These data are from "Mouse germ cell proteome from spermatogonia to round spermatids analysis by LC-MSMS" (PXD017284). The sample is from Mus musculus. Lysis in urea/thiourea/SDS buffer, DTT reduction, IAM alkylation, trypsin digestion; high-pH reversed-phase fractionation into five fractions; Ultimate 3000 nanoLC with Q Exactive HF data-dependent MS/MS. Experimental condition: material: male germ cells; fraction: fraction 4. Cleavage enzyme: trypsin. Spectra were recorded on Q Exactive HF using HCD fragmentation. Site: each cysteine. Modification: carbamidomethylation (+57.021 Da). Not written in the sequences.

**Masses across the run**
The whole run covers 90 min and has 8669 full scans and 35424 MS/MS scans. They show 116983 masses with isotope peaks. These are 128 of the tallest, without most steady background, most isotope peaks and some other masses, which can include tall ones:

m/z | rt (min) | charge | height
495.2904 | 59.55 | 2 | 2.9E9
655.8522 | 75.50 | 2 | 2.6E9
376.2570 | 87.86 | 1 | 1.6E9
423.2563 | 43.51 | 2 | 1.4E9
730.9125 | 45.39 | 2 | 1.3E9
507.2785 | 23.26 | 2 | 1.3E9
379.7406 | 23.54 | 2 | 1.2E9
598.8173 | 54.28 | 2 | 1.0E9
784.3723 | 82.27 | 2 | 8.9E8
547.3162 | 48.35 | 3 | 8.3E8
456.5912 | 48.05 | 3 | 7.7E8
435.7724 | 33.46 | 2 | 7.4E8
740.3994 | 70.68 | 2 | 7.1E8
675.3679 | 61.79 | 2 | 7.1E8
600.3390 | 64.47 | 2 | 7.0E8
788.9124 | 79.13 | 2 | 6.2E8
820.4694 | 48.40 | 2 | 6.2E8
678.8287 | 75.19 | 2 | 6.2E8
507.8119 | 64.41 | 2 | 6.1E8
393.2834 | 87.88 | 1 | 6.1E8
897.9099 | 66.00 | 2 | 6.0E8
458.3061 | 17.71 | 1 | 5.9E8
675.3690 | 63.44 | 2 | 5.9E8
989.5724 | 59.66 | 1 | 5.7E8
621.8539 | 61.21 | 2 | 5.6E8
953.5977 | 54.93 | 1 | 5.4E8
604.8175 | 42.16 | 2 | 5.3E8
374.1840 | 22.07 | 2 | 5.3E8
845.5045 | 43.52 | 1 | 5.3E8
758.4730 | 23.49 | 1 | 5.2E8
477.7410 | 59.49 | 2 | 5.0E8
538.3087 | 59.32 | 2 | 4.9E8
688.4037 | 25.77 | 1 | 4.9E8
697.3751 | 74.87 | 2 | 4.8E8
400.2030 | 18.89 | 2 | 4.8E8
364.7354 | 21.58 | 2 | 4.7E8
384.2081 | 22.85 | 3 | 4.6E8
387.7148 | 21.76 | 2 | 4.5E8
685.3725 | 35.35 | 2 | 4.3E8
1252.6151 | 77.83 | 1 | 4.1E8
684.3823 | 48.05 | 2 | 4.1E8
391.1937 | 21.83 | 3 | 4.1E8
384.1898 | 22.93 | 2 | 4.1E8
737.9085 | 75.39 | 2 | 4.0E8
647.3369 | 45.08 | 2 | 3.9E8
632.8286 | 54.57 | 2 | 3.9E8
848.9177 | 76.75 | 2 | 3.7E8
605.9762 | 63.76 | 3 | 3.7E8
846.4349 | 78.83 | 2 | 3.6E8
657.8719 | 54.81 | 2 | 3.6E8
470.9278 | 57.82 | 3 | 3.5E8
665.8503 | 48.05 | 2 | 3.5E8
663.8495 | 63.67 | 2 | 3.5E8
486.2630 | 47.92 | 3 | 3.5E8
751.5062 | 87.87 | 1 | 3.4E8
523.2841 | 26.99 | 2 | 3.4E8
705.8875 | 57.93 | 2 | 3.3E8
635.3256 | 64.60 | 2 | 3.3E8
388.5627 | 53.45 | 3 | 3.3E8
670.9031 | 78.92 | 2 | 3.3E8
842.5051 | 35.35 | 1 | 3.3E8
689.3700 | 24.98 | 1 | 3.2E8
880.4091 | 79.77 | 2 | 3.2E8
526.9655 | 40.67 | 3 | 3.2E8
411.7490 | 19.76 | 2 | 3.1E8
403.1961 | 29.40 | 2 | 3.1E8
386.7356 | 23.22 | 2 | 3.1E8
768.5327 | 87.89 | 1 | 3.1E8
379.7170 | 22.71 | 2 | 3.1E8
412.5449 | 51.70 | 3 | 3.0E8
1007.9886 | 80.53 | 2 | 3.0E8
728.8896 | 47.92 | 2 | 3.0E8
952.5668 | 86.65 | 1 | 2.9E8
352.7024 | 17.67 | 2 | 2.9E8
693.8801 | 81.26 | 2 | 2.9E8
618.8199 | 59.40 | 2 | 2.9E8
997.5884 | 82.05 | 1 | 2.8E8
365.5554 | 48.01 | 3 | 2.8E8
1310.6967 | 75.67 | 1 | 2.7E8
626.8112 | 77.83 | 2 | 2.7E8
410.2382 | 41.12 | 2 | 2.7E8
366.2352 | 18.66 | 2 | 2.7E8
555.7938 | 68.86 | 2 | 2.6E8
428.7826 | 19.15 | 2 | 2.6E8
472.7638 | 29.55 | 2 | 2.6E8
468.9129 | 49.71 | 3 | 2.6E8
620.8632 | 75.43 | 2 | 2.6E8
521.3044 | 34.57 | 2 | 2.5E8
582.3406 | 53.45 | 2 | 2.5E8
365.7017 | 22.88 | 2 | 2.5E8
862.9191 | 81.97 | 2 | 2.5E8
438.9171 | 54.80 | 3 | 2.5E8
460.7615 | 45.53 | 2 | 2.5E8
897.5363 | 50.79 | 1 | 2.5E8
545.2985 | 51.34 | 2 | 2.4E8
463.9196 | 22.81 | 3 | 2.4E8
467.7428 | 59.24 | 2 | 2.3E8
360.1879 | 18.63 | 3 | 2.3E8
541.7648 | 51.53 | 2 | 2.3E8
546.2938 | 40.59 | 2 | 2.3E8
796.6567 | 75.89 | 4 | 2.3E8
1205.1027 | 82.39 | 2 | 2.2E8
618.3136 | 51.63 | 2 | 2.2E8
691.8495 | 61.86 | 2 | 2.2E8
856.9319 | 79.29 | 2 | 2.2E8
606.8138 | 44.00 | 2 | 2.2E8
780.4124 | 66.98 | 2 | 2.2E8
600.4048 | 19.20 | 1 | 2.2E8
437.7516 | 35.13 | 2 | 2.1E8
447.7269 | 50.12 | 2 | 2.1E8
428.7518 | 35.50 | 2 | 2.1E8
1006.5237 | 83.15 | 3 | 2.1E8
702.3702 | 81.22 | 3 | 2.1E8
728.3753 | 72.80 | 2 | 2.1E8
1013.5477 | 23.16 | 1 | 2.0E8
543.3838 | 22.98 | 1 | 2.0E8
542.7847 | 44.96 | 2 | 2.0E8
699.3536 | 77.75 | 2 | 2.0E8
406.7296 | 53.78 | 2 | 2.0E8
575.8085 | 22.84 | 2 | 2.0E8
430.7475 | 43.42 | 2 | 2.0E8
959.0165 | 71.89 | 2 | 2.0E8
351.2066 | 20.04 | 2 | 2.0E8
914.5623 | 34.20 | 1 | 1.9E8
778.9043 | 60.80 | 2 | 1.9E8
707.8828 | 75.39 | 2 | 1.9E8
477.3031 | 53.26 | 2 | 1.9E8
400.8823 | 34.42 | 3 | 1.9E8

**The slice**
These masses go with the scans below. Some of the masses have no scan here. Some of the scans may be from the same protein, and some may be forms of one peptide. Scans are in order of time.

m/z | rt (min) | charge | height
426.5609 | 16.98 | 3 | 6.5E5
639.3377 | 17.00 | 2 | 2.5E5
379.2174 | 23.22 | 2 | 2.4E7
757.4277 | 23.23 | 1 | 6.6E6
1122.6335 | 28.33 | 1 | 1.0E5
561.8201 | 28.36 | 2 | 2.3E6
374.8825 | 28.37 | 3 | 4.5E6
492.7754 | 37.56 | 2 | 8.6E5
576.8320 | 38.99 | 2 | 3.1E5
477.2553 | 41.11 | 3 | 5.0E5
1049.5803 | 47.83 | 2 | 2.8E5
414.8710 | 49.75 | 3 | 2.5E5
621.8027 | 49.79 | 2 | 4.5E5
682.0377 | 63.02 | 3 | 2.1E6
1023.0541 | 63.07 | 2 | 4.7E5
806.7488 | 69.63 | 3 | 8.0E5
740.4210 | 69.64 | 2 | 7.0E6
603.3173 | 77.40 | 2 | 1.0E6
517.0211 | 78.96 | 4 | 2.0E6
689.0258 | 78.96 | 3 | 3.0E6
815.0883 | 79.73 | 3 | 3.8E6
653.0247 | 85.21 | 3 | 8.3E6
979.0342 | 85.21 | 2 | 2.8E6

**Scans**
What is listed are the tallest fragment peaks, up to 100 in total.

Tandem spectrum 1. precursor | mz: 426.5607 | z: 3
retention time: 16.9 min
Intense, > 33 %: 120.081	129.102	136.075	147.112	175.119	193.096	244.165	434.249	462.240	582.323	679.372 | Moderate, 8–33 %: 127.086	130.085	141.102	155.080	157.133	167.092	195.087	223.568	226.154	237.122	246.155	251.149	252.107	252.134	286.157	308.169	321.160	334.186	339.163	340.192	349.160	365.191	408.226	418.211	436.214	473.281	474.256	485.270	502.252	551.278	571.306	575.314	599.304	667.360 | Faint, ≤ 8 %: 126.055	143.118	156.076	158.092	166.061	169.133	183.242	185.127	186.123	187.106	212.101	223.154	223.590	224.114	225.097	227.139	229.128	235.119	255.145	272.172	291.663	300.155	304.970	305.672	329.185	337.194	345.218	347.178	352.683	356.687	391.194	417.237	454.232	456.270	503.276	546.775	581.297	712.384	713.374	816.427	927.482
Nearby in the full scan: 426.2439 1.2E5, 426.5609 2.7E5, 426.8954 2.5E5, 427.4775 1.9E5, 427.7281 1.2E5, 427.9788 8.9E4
Ions assigned:
ion	m/z
a2	127.09
y1-H2O	129.10
y1-NH3	130.09
y1	147.11
b2	155.08
b3	212.10
y2-H2O	226.15
y2-NH3	227.14
y2	244.17
int. GGH	252.11
int. PPG	252.13
y6++	291.66
b6++	300.16
int. GHL	308.17
int. PGPS	339.16
y7++	340.19
b4	349.16
int. GGHL	365.19
a5	434.25
int. PPGPS	436.21
b5	462.24
y5	485.27
a6	571.31
b6-H2O	581.30
y6	582.32
b6	599.30
y7	679.37
y8	816.43
Candidate: PGGHLHPPGPSPK
Chance of being right: 0.99
Could also be: -

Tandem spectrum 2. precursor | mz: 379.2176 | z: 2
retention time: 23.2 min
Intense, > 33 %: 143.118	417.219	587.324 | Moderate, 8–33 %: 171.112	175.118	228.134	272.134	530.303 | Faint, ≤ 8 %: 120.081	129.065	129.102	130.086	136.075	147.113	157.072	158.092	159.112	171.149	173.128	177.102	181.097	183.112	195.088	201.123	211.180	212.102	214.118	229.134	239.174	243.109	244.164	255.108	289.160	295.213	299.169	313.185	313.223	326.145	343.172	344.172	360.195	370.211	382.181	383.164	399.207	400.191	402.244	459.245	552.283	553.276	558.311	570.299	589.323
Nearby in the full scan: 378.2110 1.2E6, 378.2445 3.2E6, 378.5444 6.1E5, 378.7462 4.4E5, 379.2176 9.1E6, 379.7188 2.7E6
Ions assigned:
ion	m/z
int. GA	129.07
a2	143.12
y1-NH3	158.09
b2	171.11
y1	175.12
b3	228.13
int. GAN	243.11
y2-NH3	272.13
y2	289.16
int. GLGA	299.17
y3-NH3	343.17
y3	360.20
prec-H2O++	370.21
y4-H2O	399.21
y4-NH3	400.19
y4	417.22
y5	530.30
y6-NH3	570.30
y6	587.32
Candidate: GLGLGANR
Chance of being right: 0.99
Could also be: -

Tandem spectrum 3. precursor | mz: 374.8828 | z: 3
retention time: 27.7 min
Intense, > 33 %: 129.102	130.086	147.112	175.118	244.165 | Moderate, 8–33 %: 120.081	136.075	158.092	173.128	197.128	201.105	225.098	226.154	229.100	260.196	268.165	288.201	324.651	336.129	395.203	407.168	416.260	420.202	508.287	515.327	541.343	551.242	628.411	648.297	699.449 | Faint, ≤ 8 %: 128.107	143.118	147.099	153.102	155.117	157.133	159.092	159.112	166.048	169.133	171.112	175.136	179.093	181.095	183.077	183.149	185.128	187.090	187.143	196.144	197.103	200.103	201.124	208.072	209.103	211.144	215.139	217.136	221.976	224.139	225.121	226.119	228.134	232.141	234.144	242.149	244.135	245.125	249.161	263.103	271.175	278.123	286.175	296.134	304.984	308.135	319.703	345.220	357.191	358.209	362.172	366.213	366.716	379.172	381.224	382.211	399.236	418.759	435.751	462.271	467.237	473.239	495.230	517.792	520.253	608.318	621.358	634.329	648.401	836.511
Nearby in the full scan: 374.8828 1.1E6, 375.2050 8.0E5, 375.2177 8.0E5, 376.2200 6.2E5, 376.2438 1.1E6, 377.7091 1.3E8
Ions assigned:
ion	m/z
y1-NH3	158.09
y1	175.12
b2-NH3	183.08
b2	200.10
y2-NH3	271.18
int. SHA-H2O	278.12
y2	288.20
int. SHA	296.13
y3-NH3	399.24
b4-NH3	407.17
y3	416.26
y7++	418.76
y8++	462.27
a5	467.24
b5	495.23
y4	515.33
y9-NH3++	517.79
b6	608.32
y5	628.41
y6	699.45
y7	836.51
Candidate: AQSHALVQLR
Chance of being right: 0.99
Could also be: -

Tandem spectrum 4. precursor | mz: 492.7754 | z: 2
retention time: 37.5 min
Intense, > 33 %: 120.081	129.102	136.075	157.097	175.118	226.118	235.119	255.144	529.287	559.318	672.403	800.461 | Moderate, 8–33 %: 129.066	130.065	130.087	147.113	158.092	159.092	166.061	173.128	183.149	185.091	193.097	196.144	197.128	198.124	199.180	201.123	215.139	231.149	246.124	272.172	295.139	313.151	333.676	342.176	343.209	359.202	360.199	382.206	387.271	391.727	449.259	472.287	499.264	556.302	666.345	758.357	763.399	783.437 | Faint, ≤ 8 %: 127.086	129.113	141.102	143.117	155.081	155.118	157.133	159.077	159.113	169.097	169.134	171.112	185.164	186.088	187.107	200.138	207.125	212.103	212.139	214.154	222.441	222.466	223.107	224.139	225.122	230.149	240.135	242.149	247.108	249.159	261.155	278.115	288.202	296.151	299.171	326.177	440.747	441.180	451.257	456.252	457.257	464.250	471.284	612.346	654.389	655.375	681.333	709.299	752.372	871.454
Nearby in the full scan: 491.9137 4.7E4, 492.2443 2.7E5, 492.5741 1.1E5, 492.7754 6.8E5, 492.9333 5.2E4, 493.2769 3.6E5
Ions assigned:
ion	m/z
immonium R	129.11
a2	157.10
y1-NH3	158.09
int. LS-CO	173.13
y1	175.12
b2	185.09
int. PQ-CO	198.12
int. LS	201.12
int. QL-CO	214.15
int. PQ	226.12
int. QL	242.15
y2-NH3	255.14
y2	272.17
b3-H2O	295.14
b3	313.15
y3-NH3	342.18
y3	359.20
y7-H2O++	391.73
y8-NH3++	440.75
y8++	449.26
y4	472.29
y5	559.32
y6-H2O	654.39
y6-NH3	655.38
y6	672.40
y7-NH3	783.44
y7	800.46
Candidate: SPQLSLSPR
Chance of being right: 0.99
Could also be: -

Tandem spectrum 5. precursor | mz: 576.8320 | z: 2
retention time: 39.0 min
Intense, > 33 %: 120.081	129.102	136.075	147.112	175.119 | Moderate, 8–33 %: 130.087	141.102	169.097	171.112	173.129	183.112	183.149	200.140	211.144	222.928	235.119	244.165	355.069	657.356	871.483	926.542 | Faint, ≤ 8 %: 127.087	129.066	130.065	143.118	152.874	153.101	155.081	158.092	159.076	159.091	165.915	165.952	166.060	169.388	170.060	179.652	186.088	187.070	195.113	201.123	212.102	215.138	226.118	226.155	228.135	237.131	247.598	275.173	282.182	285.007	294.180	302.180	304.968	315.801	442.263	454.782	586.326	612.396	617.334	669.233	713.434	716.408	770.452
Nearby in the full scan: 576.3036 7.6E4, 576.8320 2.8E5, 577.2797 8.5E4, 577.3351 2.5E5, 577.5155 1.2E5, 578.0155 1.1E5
Ions assigned:
ion	m/z
y1-H2O	129.10
y1-NH3	130.09
a2	141.10
y1	147.11
b2	169.10
y2-H2O	226.16
y2	244.17
b3	282.18
y4	442.26
y6	586.33
y7	657.36
y8	770.45
y9	871.48
Candidate: APLTLAGSPTPK
Chance of being right: 0.99
Could also be: -

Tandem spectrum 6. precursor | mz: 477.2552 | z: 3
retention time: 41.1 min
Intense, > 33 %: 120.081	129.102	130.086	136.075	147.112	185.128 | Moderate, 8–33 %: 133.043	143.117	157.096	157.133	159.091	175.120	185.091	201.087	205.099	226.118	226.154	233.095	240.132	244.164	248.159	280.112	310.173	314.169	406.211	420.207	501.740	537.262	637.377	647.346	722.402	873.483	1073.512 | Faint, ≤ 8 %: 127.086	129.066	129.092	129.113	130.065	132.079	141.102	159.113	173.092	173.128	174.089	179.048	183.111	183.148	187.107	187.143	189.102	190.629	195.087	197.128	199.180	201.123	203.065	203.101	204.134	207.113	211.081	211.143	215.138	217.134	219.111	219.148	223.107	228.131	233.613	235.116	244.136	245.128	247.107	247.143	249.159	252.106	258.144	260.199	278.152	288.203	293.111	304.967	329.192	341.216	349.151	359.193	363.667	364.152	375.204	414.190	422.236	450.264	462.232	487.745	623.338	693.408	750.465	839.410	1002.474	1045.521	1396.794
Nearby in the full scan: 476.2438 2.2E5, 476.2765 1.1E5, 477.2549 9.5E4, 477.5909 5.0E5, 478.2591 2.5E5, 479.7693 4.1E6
Ions assigned:
ion	m/z
y1-H2O	129.10
immonium R	129.11
y1-NH3	130.09
immonium Y	136.08
y1	147.11
b2	195.09
y2-H2O	226.15
b4++	233.61
y2	244.16
b6++	363.67
b7++	420.21
b8++	501.74
b9++	537.26
b7	839.41
b8	1002.47
a9	1045.52
b9	1073.51
Candidate: HGDRYPLYAIPK
Chance of being right: 0.99
Could also be: -

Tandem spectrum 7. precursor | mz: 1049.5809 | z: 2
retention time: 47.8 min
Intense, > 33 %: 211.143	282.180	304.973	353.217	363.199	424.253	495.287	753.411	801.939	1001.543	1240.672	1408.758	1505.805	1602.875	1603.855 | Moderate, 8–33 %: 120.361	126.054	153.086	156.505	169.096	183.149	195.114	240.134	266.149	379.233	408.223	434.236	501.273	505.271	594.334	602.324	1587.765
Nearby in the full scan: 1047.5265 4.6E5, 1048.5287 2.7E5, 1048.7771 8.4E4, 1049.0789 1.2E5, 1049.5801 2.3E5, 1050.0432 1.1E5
Ions assigned:
ion	m/z
int. AP	169.10
int. PL-CO	183.15
int. PP	195.11
int. PL	211.14
b3	240.13
int. APP	266.15
int. APL	282.18
b4	353.22
int. APPP	363.20
int. PAPAA	408.22
b5	424.25
int. PPAPA	434.24
b6	495.29
int. PPAPAA	505.27
y6	594.33
y17++	753.41
y18++	801.94
y11	1001.54
y14	1240.67
y16	1408.76
y17	1505.81
y18	1602.88
Candidate: AAPLAAPPPAPAAPPAAAPPAGPR at M+1
Chance of being right: 0.90
Could also be: -

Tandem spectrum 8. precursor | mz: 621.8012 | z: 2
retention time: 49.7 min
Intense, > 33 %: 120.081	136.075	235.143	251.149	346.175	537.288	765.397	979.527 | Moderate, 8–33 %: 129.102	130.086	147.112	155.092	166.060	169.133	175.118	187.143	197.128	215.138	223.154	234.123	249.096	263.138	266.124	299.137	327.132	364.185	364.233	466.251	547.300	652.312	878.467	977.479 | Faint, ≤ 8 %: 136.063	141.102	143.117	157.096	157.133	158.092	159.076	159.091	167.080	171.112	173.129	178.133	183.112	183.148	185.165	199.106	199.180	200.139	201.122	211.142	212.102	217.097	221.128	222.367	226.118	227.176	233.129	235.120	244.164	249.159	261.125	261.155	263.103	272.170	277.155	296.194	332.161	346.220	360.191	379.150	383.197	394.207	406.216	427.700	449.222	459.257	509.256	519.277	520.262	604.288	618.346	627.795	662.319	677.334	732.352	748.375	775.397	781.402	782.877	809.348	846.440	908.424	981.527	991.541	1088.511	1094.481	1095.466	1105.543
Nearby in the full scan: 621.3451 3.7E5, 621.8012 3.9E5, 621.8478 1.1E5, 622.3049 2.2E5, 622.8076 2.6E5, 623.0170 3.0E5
Ions assigned:
ion	m/z
y1-NH3	158.09
immonium W	159.09
y1	175.12
b2-NH3	249.10
b2	266.12
b3-H2O	379.15
y4	547.30
y5	662.32
y6	775.40
y7	846.44
y8	977.48
y9-NH3	1088.51
y9	1105.54
Candidate: HQMALDWVSR
Chance of being right: 0.90
Could also be: -
Likely also present: LHIPYAGETLK (2+, m/z 621.35): y1 147.11, b2 251.15, b3 364.23, y6 618.35, y7 781.40, y9 991.54

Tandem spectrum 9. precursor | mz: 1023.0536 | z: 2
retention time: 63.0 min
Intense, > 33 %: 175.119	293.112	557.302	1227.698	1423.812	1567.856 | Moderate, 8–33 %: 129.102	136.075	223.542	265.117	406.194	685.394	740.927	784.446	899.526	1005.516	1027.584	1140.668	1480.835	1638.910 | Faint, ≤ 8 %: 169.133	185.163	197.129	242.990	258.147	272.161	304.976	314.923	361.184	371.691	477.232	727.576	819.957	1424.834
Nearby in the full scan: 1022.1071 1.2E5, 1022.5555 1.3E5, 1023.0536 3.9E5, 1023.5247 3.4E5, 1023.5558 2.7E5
Ions assigned:
ion	m/z
immonium Y	136.08
int. PV-CO	169.13
y1	175.12
int. PV	197.13
a2	265.12
int. IAS	272.16
b2	293.11
y3	361.18
b3	406.19
b4	477.23
y5	557.30
y6	685.39
y14++	740.93
y15++	784.45
y16++	819.96
y8	899.53
y9	1027.58
y10	1140.67
y11	1227.70
y13	1423.81
y14	1480.84
y15	1567.86
y16	1638.91
Candidate: YEIASGPVSLQTLKPVADR at M+1
Chance of being right: 0.99
Could also be: -

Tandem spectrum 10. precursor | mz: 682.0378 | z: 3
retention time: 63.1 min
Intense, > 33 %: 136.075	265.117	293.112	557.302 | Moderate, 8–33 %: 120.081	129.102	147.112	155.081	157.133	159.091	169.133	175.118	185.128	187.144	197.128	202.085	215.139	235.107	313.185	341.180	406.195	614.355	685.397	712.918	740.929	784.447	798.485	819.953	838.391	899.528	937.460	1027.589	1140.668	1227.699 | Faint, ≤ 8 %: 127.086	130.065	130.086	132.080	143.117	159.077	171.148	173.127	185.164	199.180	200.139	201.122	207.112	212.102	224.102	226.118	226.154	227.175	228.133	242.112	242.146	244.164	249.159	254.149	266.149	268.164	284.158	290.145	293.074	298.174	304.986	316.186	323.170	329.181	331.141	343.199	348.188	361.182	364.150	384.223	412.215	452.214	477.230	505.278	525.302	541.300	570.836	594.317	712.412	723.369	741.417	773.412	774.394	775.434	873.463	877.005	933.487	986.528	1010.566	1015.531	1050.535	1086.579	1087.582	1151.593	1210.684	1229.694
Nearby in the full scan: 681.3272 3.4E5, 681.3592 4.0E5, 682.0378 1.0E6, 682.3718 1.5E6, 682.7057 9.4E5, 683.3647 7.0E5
Ions assigned:
ion	m/z
int. GP-CO	127.09
immonium Y	136.08
int. GP	155.08
int. IA-CO	157.13
int. AS	159.08
int. PV-CO	169.13
int. SL-CO	173.13
y1	175.12
int. IA	185.13
int. TL-CO	187.14
int. PV	197.13
int. SL	201.12
int. TL	215.14
int. SGP-H2O	224.10
int. KP	226.15
int. SGP	242.11
int. GPV	254.15
a2	265.12
int. PVS-H2O	266.15
int. PVA	268.16
int. PVS	284.16
y2	290.15
b2	293.11
int. SLQ	329.18
int. SGPV	341.18
y6++	343.20
y3	361.18
b3	406.20
b4	477.23
int. PVSLQ	525.30
y5	557.30
y10++	570.84
y11++	614.36
y6	685.40
y13++	712.41
y13++ isotope	712.92
y14++	740.93
y15-H2O++	775.43
y15++	784.45
y7	798.49
y16++	819.95
y8	899.53
y9-NH3	1010.57
y9	1027.59
y10	1140.67
y11-NH3	1210.68
y11	1227.70
Candidate: YEIASGPVSLQTLKPVADR
Chance of being right: 0.99
Could also be: -

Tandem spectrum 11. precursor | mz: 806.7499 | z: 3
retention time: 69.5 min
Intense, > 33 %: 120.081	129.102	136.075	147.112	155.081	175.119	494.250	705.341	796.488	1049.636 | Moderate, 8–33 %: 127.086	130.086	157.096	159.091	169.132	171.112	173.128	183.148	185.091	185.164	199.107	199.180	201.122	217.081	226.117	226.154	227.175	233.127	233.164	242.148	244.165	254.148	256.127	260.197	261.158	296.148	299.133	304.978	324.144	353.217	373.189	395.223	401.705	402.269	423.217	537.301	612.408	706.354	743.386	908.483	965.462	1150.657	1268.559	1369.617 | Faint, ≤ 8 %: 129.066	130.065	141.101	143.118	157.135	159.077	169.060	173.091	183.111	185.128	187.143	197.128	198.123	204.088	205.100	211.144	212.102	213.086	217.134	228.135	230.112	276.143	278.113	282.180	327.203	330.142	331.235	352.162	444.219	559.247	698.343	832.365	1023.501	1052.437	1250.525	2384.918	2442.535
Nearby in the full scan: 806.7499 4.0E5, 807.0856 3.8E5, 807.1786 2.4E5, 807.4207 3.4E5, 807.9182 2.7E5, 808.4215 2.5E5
Ions assigned:
ion	m/z
y1-H2O	129.10
y1-NH3	130.09
immonium Y	136.08
y1	147.11
immonium W	159.09
int. PGG	212.10
int. APG	226.12
int. PGV	254.15
int. TPG	256.13
y2	260.20
int. PIA	282.18
a2	296.15
b2	324.14
y3	331.24
int. PIAA	353.22
a3	395.22
b8++	401.71
y4	402.27
b3	423.22
b4	494.25
int. PSPIAA	537.30
int. PGGPYS	559.25
y6	612.41
b7	705.34
y8	796.49
b9	965.46
y11	1049.64
b12	1268.56
b13	1369.62
Candidate: HWVAPGGPYSSETPGVPSPIAALK
Chance of being right: 0.99
Could also be: -

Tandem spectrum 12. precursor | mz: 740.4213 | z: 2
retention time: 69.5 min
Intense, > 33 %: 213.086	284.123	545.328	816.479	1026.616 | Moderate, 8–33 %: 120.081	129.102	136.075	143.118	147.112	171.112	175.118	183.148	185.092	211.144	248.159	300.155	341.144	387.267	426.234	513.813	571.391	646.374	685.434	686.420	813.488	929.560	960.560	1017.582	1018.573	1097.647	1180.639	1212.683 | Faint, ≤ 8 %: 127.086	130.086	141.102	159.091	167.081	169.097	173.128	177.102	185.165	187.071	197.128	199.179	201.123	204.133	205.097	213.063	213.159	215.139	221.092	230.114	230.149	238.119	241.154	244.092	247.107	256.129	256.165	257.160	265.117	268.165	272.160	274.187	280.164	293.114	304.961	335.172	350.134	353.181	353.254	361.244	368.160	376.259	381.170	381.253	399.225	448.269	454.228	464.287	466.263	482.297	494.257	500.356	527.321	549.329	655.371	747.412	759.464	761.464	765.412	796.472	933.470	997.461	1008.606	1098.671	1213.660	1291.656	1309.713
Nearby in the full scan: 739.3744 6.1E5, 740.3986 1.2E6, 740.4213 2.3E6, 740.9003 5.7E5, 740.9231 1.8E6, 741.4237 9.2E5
Ions assigned:
ion	m/z
y1-H2O	129.10
y1-NH3	130.09
a2	143.12
y1	147.11
b2	171.11
y2-H2O	230.15
y2	248.16
b3	268.17
int. GLT	272.16
int. PDA	284.12
y3	361.24
int. LTPS	399.23
a5	426.23
b5	454.23
int. PLGLT	482.30
int. PDAPL	494.26
y10++	513.81
y5-H2O	527.32
y5	545.33
y11++	549.33
y6	646.37
y13++	655.37
y7	759.46
y8	816.48
y9	929.56
y10-H2O	1008.61
y10	1026.62
y11	1097.65
y12	1212.68
Candidate: GLPDAPLGLTPSLTK
Chance of being right: 0.99
Could also be: -
Likely also present: LGEYGFQNAILVR (2+, m/z 740.40): y1 175.12, y2 274.19, b3 300.16, y3 387.27, y4 500.36, y5 571.39, y6 685.43, y7 813.49, y8 960.56, y9 1017.58, y10 1180.64

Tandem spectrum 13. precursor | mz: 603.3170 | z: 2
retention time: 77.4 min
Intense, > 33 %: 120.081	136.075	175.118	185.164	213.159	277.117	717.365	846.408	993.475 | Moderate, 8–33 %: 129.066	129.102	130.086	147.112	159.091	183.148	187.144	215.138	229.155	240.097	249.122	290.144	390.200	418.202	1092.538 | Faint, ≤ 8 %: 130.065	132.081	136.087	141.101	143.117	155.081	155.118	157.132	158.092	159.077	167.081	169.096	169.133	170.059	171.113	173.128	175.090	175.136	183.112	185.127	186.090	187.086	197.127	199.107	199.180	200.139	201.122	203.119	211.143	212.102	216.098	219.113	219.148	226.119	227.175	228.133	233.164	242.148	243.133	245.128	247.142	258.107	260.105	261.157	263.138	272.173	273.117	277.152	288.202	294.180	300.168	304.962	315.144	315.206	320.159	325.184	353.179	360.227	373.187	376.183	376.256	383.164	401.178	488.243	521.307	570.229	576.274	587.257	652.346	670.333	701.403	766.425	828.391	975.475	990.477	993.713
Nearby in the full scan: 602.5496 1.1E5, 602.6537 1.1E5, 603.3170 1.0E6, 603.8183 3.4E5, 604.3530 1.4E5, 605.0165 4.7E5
Ions assigned:
ion	m/z
immonium F	120.08
y1-NH3	158.09
immonium W	159.09
y1	175.12
a2	185.16
b2	213.16
int. EL-CO	215.14
int. VF-CO	219.15
int. EL	243.13
int. VF	247.14
int. FE-CO	249.12
int. LW-CO	272.17
y2-NH3	273.12
int. FE	277.12
y2	290.14
int. LW	300.17
int. WQ	315.14
b3	360.23
int. VFE	376.18
int. FEL	390.20
y3-NH3	401.18
y3	418.20
y4-NH3	587.26
y5	717.37
y6-H2O	828.39
y6	846.41
y7	993.48
y8	1092.54
Candidate: LVFELWQDR
Chance of being right: 0.99
Could also be: -

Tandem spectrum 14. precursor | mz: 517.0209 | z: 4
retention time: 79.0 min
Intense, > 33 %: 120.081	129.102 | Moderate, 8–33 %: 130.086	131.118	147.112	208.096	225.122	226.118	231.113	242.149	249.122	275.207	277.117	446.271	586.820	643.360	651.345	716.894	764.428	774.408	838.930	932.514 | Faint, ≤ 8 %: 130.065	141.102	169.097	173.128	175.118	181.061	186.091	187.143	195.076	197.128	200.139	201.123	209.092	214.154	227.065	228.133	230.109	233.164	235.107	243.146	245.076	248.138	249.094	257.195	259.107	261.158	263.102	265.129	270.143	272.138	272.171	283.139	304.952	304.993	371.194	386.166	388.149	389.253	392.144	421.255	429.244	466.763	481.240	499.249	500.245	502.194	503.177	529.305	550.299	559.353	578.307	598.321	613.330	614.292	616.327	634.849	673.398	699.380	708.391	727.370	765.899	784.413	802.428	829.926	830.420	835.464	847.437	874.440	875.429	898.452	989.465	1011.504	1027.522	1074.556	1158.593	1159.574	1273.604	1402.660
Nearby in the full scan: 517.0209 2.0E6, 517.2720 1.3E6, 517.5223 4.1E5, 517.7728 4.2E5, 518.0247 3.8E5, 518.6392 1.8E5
Ions assigned:
ion	m/z
immonium F	120.08
y1-H2O	129.10
y1-NH3	130.09
y1	147.11
int. NL-CO	200.14
a2	214.15
b2-NH3	225.12
int. ED-H2O	227.07
int. NL	228.13
int. FI-CO	233.16
int. DF-CO	235.11
b2	242.15
int. NK	243.15
int. ED	245.08
int. FE-CO	249.12
y2-H2O	257.20
int. FE-H2O	259.11
int. FI	261.16
int. DF	263.10
y2	275.21
int. FE	277.12
y3	389.25
int. FED	392.14
y11+++	429.24
y4	446.27
b4-H2O	500.25
y9++	529.31
y5	559.35
y10-NH3++	578.31
y10++	586.82
y11-NH3++	634.85
y11++	643.36
y6	673.40
y12-NH3++	708.39
y12++	716.89
y13-NH3++	765.90
y13++	774.41
b7-H2O	875.43
Candidate: LQFEDFIDRVENLGNKK
Chance of being right: 0.99
Could also be: -

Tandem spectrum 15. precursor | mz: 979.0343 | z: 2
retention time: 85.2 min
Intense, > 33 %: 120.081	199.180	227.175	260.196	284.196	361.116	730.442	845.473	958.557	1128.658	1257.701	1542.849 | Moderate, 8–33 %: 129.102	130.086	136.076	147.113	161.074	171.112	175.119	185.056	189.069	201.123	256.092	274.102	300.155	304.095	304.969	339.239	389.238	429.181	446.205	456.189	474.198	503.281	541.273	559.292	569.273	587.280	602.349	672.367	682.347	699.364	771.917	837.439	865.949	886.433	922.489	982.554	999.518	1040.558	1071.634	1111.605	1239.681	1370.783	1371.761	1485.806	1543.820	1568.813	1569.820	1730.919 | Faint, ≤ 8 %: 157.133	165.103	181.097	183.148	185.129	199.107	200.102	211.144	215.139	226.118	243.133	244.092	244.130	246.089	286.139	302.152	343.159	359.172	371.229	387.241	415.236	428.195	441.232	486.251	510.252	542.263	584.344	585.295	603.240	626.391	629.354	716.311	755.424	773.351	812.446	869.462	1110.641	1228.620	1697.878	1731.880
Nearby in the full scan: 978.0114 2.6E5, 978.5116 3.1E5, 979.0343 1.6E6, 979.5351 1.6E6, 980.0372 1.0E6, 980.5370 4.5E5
Ions assigned:
ion	m/z
y1-H2O	129.10
y1-NH3	130.09
y1	147.11
int. GM-CO	161.07
int. LG	171.11
int. GM	189.07
a2	199.18
int. IE-CO	215.14
b2	227.18
int. IE	243.13
int. NE	244.09
int. DK	244.13
int. GMG	246.09
y2	260.20
b3	284.20
int. GDI	286.14
int. IEG	300.16
int. LGM	302.15
int. MGD	304.10
int. VNE	343.16
int. LGMG	359.17
int. GMGD	361.12
y3-H2O	371.23
a4	387.24
y3	389.24
b4	415.24
y4-NH3	486.25
y4	503.28
a6	559.29
b6-H2O	569.27
y5-H2O	584.34
b6	587.28
y5	602.35
y11++	629.35
y6	730.44
y14++	771.92
y15++	837.44
y7	845.47
y16++	865.95
b9	886.43
y17++	922.49
y8	958.56
b10	999.52
y9	1071.63
y10-H2O	1110.64
y10	1128.66
y11-H2O	1239.68
y11	1257.70
y12	1370.78
y13	1485.81
b15	1568.81
b15 isotope	1569.82
b16	1697.88
Candidate: LLGMGDIEGLIDKVNELK
Chance of being right: 0.99
Could also be: -

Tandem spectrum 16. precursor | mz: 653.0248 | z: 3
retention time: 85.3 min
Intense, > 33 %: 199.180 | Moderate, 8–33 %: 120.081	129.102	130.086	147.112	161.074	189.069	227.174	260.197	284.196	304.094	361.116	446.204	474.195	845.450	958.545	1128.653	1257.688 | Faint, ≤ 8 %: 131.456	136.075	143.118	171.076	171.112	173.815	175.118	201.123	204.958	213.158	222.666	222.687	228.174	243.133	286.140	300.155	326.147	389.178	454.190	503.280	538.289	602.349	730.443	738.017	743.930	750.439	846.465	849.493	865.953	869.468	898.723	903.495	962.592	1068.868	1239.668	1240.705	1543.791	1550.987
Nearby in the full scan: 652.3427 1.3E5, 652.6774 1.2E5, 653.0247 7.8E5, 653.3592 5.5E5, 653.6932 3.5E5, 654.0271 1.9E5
Same neutral mass as scan 15, at another charge and at about the same time. Recurring here: that scan's y2, y4, y5, y6, y8, y10, y11 and y16++.
Ions assigned:
ion	m/z
y1-H2O	129.10
y1-NH3	130.09
int. LG-CO	143.12
y1	147.11
int. GM-CO	161.07
int. LG	171.11
int. GM	189.07
a2	199.18
b2	227.17
int. IE	243.13
y2	260.20
b3	284.20
int. GDI	286.14
int. IEG	300.16
int. MGD	304.09
int. GMGD	361.12
y4	503.28
y5	602.35
y6	730.44
y16++	865.95
y8	958.55
y10	1128.65
y11	1257.69
Candidate: LLGMGDIEGLIDKVNELK
Chance of being right: 0.99
Could also be: -

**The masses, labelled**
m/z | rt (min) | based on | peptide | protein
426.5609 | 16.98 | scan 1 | PGGHLHPPGPSPK | Wiz
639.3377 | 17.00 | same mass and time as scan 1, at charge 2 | PGGHLHPPGPSPK | Wiz
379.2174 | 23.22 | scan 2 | GLGLGANR | Gpkow
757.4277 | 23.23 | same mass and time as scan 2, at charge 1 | GLGLGANR | Gpkow
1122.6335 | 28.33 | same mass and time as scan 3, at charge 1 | AQSHALVQLR | Gpkow
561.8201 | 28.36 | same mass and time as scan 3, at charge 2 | AQSHALVQLR | Gpkow
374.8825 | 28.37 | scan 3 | AQSHALVQLR | Gpkow
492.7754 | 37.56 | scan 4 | SPQLSLSPR | Wiz
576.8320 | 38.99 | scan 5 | APLTLAGSPTPK | Wiz
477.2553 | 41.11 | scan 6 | HGDRYPLYAIPK | Pxylp1
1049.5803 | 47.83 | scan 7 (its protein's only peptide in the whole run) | AAPLAAPPPAPAAPPAAAPPAGPR at M+1 | Samd1 (rests on one peptide)
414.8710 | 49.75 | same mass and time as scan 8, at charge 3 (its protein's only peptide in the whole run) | HQMALDWVSR | Lix1l (rests on one peptide)
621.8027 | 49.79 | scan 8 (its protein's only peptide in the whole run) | HQMALDWVSR | Lix1l (rests on one peptide)
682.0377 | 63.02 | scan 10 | YEIASGPVSLQTLKPVADR | Wrap73
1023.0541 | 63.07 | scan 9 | YEIASGPVSLQTLKPVADR at M+1 | Wrap73
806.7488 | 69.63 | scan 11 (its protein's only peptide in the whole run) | HWVAPGGPYSSETPGVPSPIAALK | Irf2bp1 (rests on one peptide)
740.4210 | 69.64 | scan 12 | GLPDAPLGLTPSLTK | Wiz
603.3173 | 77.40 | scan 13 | LVFELWQDR | Pxylp1
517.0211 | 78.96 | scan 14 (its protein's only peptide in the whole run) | LQFEDFIDRVENLGNKK | Tipin (rests on one peptide)
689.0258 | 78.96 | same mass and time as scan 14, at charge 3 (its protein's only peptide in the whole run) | LQFEDFIDRVENLGNKK | Tipin (rests on one peptide)
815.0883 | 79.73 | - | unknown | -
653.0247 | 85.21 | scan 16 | LLGMGDIEGLIDKVNELK | Srp54
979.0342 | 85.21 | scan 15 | LLGMGDIEGLIDKVNELK | Srp54

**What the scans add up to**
- Scans 1, 4, 5 and 12: 4 peptides of Protein Wiz (Wiz, O88286). These scans cover residues 952-966, 1022-1033, 1039-1047 and 1129-1141 of its 1684 residues.
- Scans 2 and 3: 2 peptides of G-patch domain and KOW motifs-containing protein (Gpkow, Q56A08). These scans cover residues 202-209 and 454-463 of its 488 residues.
- Scans 6 and 13: 2 peptides of 2-phosphoxylose phosphatase 1 (Pxylp1, Q8BHA9). These scans cover residues 97-108 and 403-411 of its 480 residues.